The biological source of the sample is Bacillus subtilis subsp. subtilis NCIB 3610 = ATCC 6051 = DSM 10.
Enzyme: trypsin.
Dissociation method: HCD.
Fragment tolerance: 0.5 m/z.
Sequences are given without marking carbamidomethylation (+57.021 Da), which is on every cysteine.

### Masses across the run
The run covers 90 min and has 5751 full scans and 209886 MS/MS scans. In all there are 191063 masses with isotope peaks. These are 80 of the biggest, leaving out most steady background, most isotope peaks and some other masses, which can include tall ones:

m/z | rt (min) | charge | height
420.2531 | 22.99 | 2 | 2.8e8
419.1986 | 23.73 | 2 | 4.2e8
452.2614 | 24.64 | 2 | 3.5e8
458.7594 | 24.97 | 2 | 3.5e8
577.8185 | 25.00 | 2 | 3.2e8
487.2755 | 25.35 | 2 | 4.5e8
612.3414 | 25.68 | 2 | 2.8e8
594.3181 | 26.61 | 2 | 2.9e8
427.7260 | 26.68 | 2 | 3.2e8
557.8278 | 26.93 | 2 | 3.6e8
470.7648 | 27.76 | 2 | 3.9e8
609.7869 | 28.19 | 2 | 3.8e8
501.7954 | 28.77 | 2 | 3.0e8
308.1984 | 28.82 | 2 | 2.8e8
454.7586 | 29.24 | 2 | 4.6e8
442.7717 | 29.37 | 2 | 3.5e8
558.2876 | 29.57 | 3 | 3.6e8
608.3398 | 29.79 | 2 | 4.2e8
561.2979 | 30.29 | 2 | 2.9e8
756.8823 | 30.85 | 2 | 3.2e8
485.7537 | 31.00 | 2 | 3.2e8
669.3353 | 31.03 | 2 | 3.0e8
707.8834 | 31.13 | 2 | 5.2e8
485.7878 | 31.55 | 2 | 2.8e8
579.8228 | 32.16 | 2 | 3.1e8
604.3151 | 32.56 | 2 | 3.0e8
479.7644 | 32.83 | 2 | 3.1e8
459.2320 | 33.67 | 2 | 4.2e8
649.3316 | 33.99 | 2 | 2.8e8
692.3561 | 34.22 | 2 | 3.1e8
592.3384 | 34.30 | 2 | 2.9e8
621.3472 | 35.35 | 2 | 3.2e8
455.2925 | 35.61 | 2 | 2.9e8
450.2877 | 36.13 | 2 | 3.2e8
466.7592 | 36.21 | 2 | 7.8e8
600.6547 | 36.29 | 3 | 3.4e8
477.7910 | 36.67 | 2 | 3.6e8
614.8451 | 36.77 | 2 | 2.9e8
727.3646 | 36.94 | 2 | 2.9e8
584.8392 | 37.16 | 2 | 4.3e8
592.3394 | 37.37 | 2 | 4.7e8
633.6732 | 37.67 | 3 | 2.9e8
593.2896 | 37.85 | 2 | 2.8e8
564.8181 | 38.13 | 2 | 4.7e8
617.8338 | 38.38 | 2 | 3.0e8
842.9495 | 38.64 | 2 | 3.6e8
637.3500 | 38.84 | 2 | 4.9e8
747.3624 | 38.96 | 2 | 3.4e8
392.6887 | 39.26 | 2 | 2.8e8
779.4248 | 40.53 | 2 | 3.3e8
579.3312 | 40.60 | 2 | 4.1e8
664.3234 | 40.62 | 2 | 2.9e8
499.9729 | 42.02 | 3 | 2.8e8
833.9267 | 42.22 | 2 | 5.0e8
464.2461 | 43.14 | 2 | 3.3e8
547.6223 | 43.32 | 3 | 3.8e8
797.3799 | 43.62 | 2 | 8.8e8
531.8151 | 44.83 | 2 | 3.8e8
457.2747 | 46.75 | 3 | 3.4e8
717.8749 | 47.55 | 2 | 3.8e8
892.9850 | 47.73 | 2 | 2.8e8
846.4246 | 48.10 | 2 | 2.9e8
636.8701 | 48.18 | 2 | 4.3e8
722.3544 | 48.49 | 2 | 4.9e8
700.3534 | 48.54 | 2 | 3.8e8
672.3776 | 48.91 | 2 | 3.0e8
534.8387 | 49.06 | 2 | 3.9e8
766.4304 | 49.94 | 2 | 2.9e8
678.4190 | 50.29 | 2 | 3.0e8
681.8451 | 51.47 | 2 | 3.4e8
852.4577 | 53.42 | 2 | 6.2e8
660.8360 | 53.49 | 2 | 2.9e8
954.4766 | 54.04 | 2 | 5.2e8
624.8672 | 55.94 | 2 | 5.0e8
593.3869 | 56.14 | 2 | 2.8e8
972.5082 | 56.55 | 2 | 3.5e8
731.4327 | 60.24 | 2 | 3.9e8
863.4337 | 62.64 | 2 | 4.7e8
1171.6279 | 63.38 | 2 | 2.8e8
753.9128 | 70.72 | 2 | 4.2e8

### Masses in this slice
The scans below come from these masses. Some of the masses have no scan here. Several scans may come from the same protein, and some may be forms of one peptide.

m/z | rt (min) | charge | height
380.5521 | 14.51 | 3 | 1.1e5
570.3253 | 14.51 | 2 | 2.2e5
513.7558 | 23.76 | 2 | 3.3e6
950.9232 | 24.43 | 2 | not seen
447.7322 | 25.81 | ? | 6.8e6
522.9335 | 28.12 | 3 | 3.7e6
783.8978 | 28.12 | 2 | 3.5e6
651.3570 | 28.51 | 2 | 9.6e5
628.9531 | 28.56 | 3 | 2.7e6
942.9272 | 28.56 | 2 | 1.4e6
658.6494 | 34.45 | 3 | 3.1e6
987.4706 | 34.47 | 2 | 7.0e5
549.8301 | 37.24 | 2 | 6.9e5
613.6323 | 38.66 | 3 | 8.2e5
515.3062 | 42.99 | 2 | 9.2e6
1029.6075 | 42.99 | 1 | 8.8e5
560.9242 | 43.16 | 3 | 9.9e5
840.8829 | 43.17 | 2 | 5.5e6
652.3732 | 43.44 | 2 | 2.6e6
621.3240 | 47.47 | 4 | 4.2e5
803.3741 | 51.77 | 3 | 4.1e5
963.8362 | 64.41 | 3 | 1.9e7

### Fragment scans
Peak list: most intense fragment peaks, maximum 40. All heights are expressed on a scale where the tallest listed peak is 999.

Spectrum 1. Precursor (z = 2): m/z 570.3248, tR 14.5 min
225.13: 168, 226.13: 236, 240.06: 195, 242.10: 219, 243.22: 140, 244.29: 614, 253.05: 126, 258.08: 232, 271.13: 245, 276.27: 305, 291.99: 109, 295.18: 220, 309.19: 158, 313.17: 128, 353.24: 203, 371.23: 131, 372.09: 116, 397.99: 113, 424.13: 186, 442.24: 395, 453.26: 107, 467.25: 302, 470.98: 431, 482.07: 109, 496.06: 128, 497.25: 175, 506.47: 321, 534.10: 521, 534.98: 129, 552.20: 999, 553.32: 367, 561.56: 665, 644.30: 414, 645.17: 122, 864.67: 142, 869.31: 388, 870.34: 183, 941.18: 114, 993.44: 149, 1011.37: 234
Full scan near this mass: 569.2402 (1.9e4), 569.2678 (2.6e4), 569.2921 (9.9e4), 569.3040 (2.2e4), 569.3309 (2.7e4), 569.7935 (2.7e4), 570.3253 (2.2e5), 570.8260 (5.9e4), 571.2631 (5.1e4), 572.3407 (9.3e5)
Fragment annotation: 253.05 b3-H2O, 258.08 y2-H2O, 271.13 b3, 276.27 y2, 470.98 y9^2, 497.25 b10^2 or y10-H2O^2, 506.47 y10^2, 561.56 p-H2O^2, 644.30 y6, 645.17 y6 isotope, 864.67 b9, 869.31 y8, 870.34 y8 isotope, 993.44 b10, 1011.37 y10
Candidates:
1) KAAPKPAAEEK | 0.99
Source protein: Uncharacterized ABC transporter ATP-binding protein YfmR (yfmR, O06476)

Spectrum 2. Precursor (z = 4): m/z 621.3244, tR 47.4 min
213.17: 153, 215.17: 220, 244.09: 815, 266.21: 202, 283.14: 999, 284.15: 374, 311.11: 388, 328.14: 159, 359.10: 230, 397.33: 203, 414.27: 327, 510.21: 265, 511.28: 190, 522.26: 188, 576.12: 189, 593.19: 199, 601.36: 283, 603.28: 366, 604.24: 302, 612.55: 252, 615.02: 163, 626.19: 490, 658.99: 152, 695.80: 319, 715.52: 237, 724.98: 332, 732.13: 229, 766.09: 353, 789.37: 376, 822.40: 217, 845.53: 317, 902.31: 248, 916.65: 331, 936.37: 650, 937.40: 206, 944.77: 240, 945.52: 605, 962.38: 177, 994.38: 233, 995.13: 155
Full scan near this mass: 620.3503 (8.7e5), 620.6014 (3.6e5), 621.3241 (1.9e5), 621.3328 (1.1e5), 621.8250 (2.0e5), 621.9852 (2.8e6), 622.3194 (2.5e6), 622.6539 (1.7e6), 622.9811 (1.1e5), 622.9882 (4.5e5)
Fragment annotation: 283.14 a2, 311.11 b2, 510.21 y4, 576.12 b5-H2O, 601.36 y10^2, 658.99 y11^2, 695.80 y19^3, 715.52 y12^2, 724.98 y20^3, 766.09 y13^2, 916.65 y16^2, 936.37 y8, 937.40 y8 isotope, 944.77 y17^2, 994.38 y18^2
Candidates:
1) FYSPVGGMITIDHKPITDYSLK | 0.99
Source protein: Uncharacterized ABC transporter ATP-binding protein YknU (yknU, O31707)

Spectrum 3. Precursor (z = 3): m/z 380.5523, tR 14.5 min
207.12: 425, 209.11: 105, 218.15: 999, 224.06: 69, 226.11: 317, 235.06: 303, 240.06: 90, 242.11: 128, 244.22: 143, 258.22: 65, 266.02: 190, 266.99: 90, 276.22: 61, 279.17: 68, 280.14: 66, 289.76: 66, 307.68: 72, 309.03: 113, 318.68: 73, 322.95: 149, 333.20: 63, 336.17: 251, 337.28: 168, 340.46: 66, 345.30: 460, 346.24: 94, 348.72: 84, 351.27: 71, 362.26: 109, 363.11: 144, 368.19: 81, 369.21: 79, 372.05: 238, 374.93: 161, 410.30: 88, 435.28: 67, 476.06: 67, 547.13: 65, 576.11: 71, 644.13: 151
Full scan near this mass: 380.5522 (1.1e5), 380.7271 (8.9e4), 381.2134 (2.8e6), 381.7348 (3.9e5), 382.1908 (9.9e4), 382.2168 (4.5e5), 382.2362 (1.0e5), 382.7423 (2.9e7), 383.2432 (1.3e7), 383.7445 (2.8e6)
Fragment annotation: 276.22 y2, 322.95 y6^2, 351.27 b4-NH3, 368.19 b4 or b8^2, 374.93 p-H2O^3, 435.28 y8^2, 547.13 y5, 644.13 y6
Candidates:
1) KAAPKPAAEEK | 0.98
Source protein: Uncharacterized ABC transporter ATP-binding protein YfmR (yfmR, O06476)

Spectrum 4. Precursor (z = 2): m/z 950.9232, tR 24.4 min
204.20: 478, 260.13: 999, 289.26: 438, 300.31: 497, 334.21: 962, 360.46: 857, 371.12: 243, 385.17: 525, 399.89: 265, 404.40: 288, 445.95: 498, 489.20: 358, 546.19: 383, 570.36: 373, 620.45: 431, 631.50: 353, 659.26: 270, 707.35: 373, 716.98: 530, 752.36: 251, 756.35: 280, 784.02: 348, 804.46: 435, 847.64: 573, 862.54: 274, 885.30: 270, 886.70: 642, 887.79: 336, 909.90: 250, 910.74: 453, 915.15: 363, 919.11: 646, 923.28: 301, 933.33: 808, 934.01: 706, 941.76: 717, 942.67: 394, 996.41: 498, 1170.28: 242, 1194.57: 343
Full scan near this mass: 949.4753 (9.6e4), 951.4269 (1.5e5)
Fragment annotation: 260.13 y2, 334.21 b3, 371.12 y3-H2O, 707.35 y6, 885.30 y15-H2O^2, 923.28 y8, 941.76 p-H2O^2, 1194.57 b10
Candidates:
1) IGYYTQDHSEM[Oxidation]NGELK | 0.90
Source protein: Uncharacterized ABC transporter ATP-binding protein YfmR (yfmR, O06476)

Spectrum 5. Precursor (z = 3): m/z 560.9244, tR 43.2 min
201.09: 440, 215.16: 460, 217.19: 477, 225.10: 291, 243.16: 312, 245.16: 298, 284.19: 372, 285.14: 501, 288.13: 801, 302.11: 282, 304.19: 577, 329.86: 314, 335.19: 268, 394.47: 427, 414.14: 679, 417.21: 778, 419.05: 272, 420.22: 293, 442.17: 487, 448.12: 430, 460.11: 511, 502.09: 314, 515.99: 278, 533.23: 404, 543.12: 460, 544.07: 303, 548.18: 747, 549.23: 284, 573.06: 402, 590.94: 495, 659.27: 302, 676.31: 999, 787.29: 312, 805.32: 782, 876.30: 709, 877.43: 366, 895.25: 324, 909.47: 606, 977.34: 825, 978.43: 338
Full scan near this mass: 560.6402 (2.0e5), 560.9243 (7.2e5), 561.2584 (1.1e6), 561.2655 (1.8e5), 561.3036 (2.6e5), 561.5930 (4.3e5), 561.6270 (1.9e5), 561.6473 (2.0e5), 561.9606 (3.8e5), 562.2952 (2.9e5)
Fragment annotation: 288.13 b3, 304.19 y2, 417.21 y3, 460.11 b5, 548.18 y4, 549.23 y4 isotope, 676.31 y5, 805.32 y6 or b8, 876.30 b9 or y7, 977.34 y8, 978.43 y8 isotope
Candidates:
1) TADGDMITAEQMLER | 0.99
Source protein: Uncharacterized ABC transporter ATP-binding protein YfmR (yfmR, O06476)

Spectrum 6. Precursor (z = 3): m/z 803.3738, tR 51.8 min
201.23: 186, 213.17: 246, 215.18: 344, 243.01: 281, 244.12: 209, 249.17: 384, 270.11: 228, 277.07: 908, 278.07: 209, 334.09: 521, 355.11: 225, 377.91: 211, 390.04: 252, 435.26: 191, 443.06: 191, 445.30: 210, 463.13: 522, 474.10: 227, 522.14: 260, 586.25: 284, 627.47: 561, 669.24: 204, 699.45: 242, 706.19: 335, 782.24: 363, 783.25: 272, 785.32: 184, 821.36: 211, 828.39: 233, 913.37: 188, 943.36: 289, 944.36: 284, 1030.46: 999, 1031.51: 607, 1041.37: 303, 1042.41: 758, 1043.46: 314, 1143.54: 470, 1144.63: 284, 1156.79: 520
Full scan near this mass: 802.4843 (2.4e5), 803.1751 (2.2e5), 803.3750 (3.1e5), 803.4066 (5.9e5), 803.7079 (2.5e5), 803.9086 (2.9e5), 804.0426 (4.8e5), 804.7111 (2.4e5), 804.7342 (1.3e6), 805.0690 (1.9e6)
Fragment annotation: 243.01 a3, 390.04 b4-H2O, 474.10 y4, 522.14 b5, 627.47 y11^2, 669.24 b6, 706.19 y6, 782.24 b7, 785.32 b14-H2O^2, 821.36 y7, 913.37 b8, 1041.37 y9, 1042.41 b9, 1043.46 b9 isotope
Candidates:
1) AQAHNFIMELPDGYDTMLGER | 0.99
Source protein: Uncharacterized ABC transporter ATP-binding protein YknU (yknU, O31707)

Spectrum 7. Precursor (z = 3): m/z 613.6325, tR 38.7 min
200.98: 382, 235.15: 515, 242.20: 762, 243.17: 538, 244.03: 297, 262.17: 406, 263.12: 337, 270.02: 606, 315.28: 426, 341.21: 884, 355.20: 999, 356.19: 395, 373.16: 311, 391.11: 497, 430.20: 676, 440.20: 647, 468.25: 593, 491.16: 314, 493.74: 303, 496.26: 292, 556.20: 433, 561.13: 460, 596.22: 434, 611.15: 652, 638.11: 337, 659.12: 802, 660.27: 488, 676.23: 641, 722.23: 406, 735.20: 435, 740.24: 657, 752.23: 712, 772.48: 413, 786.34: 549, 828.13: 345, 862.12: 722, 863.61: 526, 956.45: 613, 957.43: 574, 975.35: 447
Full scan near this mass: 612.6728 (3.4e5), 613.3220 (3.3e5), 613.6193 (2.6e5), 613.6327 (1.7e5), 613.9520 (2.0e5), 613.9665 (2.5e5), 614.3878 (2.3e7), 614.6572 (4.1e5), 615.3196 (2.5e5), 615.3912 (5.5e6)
Fragment annotation: 200.98 b2, 391.11 y3, 496.26 y8^2, 561.13 y5, 676.23 y6, 735.20 b6, 862.12 y7, 863.61 y14^2
Candidates:
1) LSYKDQLEWDGIEDK | 0.99
Source protein: Uncharacterized ABC transporter ATP-binding protein YfmR (yfmR, O06476)

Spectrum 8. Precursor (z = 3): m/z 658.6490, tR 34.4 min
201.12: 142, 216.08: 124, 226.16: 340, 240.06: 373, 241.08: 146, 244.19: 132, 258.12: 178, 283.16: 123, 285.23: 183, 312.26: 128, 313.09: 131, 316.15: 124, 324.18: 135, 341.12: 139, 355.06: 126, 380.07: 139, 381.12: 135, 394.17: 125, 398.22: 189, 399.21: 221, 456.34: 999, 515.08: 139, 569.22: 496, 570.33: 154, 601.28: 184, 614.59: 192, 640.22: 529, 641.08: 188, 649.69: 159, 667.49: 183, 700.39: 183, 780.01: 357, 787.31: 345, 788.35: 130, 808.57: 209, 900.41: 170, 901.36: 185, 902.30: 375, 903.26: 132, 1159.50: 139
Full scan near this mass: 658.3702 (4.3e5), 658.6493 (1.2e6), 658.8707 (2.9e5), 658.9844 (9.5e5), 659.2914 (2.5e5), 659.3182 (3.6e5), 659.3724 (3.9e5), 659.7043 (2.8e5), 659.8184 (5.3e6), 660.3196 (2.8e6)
Fragment annotation: 240.06 b2-H2O, 258.12 b2, 285.23 y5^2, 312.26 y2, 341.12 b3-H2O, 394.17 y7^2, 398.22 b4-H2O, 399.21 y3, 456.34 y4, 569.22 y5, 570.33 y5 isotope, 640.22 y6, 667.49 y13^2, 780.01 y15^2, 787.31 y7, 808.57 y16^2, 900.41 b18^2, 902.30 y8, 903.26 y8 isotope, 1159.50 y11
Candidates:
1) EQTGPQSSGSLDFAIGSHR | 0.99
Source protein: Uncharacterized ABC transporter ATP-binding protein YfmR (yfmR, O06476)

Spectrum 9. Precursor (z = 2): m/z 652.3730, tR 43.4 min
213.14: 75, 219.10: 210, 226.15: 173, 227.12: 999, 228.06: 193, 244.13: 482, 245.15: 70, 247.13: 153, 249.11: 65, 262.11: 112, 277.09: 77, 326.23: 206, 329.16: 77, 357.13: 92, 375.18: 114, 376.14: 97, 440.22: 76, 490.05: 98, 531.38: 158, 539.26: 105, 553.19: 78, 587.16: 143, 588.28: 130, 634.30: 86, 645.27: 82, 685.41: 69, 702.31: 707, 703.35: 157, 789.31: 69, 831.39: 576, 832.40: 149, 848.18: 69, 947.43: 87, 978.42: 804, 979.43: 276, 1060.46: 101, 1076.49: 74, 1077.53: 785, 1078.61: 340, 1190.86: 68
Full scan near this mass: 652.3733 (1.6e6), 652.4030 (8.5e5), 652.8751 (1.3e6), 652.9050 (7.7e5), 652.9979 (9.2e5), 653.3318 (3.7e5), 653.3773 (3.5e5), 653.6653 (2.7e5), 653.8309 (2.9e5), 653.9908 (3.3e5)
Fragment annotation: 227.12 b2, 244.13 y2-H2O, 262.11 y2, 326.23 b3, 357.13 y3-H2O, 375.18 y3, 490.05 y9^2, 531.38 y5, 539.26 y10^2, 645.27 y6, 685.41 y7-NH3, 702.31 y7, 703.35 y7 isotope, 831.39 y8, 832.40 y8 isotope, 978.42 y9, 979.43 y9 isotope, 1060.46 y10-NH3, 1077.53 y10, 1078.61 y10 isotope
Candidates:
1) LIVFEGNGVISR | 0.99
Source protein: Uncharacterized ABC transporter ATP-binding protein YfmR (yfmR, O06476)

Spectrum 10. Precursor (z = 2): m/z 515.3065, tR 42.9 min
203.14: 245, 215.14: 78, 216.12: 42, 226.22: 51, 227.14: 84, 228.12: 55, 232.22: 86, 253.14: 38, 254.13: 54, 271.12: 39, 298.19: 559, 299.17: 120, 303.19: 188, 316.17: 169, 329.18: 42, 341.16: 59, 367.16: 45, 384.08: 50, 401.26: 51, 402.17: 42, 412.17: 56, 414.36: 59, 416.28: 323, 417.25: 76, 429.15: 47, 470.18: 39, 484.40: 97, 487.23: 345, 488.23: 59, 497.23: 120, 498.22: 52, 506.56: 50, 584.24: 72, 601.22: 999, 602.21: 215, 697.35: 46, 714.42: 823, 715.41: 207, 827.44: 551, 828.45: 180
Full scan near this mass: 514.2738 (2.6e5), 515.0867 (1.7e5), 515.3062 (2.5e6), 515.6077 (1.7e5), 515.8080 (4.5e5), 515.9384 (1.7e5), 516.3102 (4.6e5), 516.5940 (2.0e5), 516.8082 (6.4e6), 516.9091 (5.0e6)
Fragment annotation: 203.14 b2, 215.14 y2-NH3, 232.22 y2, 298.19 b3-H2O, 303.19 y3, 316.17 b3, 401.26 a4, 414.36 y8^2, 416.28 y4, 417.25 y4 isotope, 429.15 b4, 470.18 y5-NH3, 487.23 y5, 488.23 y5 isotope, 584.24 y6-NH3, 601.22 y6, 602.21 y6 isotope, 697.35 y7-NH3, 714.42 y7, 715.41 y7 isotope, 827.44 y8, 828.45 y8 isotope
Candidates:
1) TTLLNALAGR | 0.99
Source protein: Uncharacterized ABC transporter ATP-binding protein YfmR (yfmR, O06476)

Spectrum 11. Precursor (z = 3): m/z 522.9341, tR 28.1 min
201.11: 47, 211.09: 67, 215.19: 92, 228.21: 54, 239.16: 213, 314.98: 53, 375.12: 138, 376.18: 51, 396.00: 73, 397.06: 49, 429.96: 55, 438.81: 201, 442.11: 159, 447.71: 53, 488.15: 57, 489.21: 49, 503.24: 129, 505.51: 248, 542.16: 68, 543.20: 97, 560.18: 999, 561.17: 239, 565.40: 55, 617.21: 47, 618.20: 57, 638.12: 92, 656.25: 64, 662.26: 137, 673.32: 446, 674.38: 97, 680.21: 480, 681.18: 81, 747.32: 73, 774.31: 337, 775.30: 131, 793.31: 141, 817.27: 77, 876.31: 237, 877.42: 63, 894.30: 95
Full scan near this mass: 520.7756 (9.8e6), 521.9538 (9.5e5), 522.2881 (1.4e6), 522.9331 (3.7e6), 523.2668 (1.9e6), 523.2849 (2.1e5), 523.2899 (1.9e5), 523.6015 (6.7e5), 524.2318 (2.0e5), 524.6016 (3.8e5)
Fragment annotation: 211.09 a2, 239.16 b2, 375.12 y3, 438.81 b9-H2O^2, 447.71 b9^2, 503.24 y4, 542.16 y5-H2O, 543.20 y5-NH3, 560.18 y5, 561.17 y5 isotope, 662.26 b7-H2O, 673.32 y6, 674.38 y6 isotope, 680.21 b7, 681.18 b7 isotope, 774.31 y7, 793.31 b8, 876.31 b9-H2O, 877.42 b9-H2O isotope, 894.30 b9
Candidates:
1) HTPDGGDITIGQTVR | 0.99
Source protein: Uncharacterized ABC transporter ATP-binding protein YfmR (yfmR, O06476)

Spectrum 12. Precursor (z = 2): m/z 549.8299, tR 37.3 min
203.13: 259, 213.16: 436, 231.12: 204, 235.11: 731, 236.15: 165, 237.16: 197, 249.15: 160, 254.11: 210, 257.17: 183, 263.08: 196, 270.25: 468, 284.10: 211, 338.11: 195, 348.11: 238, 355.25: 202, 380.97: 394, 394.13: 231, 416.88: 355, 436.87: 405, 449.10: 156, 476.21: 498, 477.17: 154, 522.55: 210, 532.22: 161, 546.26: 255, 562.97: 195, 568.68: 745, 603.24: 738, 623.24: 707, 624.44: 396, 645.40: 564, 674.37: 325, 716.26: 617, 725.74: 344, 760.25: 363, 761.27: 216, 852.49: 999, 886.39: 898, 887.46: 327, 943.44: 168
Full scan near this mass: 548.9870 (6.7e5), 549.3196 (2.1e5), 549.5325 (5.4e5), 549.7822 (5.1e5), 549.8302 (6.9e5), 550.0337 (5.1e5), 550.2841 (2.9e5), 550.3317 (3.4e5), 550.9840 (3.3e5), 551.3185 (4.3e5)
Fragment annotation: 213.16 b2, 270.25 b3, 348.11 y4, 355.25 a4, 449.10 y5, 546.26 y6, 603.24 y7, 716.26 y8, 886.39 y10, 887.46 y10 isotope
Candidates:
1) VIGLLGPTGSGK | 0.99
Source protein: Uncharacterized ABC transporter ATP-binding protein YknU (yknU, O31707)

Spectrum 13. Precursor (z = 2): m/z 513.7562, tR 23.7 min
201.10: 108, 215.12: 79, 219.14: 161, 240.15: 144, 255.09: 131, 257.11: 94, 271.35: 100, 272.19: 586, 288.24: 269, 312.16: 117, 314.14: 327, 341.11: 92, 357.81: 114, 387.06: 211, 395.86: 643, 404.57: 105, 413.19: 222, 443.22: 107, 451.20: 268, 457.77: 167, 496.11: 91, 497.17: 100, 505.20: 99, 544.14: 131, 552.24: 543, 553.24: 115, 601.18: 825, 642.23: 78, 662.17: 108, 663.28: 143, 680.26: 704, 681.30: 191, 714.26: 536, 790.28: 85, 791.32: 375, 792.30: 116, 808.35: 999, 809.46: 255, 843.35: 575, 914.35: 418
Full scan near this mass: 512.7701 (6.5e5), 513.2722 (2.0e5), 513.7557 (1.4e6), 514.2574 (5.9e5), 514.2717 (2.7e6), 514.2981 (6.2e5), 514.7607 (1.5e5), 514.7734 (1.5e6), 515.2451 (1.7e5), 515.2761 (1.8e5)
Fragment annotation: 201.10 b2-H2O, 219.14 b2, 288.24 y2, 404.57 y6^2, 451.20 y3, 552.24 y4, 553.24 y4 isotope, 663.28 y5-NH3, 680.26 y5, 681.30 y5 isotope, 791.32 y6-NH3, 792.30 y6-NH3 isotope, 808.35 y6, 809.46 y6 isotope
Candidates:
1) SMQQTYIR | 0.99
Source protein: Uncharacterized ABC transporter ATP-binding protein YfmR (yfmR, O06476)

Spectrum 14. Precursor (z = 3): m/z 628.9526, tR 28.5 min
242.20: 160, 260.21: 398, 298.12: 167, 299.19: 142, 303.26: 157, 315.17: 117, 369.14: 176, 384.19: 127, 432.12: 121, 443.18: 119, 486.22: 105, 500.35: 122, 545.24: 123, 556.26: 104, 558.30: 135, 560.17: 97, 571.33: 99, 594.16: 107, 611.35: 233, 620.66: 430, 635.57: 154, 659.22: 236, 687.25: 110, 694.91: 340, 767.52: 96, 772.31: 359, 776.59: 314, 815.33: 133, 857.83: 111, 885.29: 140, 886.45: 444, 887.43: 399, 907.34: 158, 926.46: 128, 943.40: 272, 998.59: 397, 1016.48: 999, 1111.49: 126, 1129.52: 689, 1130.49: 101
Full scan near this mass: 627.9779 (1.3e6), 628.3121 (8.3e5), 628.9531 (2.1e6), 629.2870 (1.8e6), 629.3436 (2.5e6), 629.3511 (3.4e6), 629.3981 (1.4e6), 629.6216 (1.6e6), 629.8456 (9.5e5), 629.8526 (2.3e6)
Fragment annotation: 242.20 y2-H2O, 260.21 y2, 560.17 y5, 571.33 y10-H2O^2, 694.91 y12^2, 767.52 y13-H2O^2, 776.59 y13^2, 857.83 y14^2, 886.45 y15^2, 907.34 y8
Candidates:
1) IGYYTQDHSEMNGELK | 0.90
Source protein: Uncharacterized ABC transporter ATP-binding protein YfmR (yfmR, O06476)

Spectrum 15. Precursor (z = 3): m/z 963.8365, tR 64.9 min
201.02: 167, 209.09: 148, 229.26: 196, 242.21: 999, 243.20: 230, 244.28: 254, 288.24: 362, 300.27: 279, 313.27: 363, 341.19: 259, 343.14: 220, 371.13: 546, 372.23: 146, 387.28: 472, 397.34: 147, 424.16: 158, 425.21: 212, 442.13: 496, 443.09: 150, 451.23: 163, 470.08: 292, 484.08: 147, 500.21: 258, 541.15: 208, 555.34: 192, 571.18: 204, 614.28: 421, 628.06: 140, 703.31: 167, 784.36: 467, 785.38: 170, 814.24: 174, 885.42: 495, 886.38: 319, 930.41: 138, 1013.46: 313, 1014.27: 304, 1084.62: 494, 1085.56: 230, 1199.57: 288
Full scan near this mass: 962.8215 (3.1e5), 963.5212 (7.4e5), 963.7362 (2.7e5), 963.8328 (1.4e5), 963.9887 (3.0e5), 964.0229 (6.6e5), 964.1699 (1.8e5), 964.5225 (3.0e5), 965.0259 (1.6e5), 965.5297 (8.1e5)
Fragment annotation: none made
Candidates: none found

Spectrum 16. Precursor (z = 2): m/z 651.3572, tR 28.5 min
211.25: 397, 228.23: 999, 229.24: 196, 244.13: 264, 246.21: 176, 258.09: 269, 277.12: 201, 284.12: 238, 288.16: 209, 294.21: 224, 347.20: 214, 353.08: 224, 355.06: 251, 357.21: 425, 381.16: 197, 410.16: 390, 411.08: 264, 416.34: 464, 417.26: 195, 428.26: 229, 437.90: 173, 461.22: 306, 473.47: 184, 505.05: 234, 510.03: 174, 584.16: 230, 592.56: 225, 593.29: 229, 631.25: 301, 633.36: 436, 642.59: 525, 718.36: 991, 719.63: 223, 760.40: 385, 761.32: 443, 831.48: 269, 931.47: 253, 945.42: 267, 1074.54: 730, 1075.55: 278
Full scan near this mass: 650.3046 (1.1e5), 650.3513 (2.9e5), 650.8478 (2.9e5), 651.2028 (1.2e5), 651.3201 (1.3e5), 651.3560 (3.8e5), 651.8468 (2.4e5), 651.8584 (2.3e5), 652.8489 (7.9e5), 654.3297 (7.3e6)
Fragment annotation: 228.23 b2, 246.21 y2, 347.20 y3, 357.21 b3, 416.34 y8^2, 461.22 y4, 473.47 y9^2, 584.16 b5, 631.25 y6, 642.59 p-H2O^2, 718.36 y7, 831.48 y8, 945.42 y9, 1074.54 y10, 1075.55 y10 isotope
Candidates:
1) VQENISGINTVK | 0.99
Source protein: Uncharacterized ABC transporter ATP-binding protein YknU (yknU, O31707)

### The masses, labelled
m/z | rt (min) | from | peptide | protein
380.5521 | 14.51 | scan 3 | KAAPKPAAEEK | yfmR
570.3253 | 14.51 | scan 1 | KAAPKPAAEEK | yfmR
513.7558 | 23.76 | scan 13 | SMQQTYIR | yfmR
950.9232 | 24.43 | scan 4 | IGYYTQDHSEM[Oxidation]NGELK | yfmR
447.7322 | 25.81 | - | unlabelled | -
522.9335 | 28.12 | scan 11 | HTPDGGDITIGQTVR | yfmR
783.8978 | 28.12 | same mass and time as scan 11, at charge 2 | HTPDGGDITIGQTVR | yfmR
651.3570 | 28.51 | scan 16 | VQENISGINTVK | yknU
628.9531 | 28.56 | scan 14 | IGYYTQDHSEMNGELK | yfmR
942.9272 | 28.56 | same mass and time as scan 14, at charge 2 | IGYYTQDHSEMNGELK | yfmR
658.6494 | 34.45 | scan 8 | EQTGPQSSGSLDFAIGSHR | yfmR
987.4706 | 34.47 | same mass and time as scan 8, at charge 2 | EQTGPQSSGSLDFAIGSHR | yfmR
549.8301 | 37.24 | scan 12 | VIGLLGPTGSGK | yknU
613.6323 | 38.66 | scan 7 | LSYKDQLEWDGIEDK | yfmR
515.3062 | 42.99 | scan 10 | TTLLNALAGR | yfmR
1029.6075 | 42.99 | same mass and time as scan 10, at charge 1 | TTLLNALAGR | yfmR
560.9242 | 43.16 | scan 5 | TADGDMITAEQMLER | yfmR
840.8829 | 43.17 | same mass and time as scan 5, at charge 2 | TADGDMITAEQMLER | yfmR
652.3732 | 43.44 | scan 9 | LIVFEGNGVISR | yfmR
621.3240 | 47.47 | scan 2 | FYSPVGGMITIDHKPITDYSLK | yknU
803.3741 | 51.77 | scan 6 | AQAHNFIMELPDGYDTMLGER | yknU
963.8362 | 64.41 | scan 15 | unlabelled | -

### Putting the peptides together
- Scans 1, 3, 4, 5, 7, 8, 9, 10, 11, 13 and 14: 9 peptides of Uncharacterized ABC transporter ATP-binding protein YfmR (yfmR, O06476). These scans cover residues 295-313, 358-398, 412-426, 432-439, 507-518, 534-544 and 557-571 of its 629 residues.
- Scans 2, 6, 12 and 16: 4 peptides of Uncharacterized ABC transporter ATP-binding protein YknU (yknU, O31707). These scans cover residues 198-209, 364-375, 385-406 and 449-469 of its 585 residues.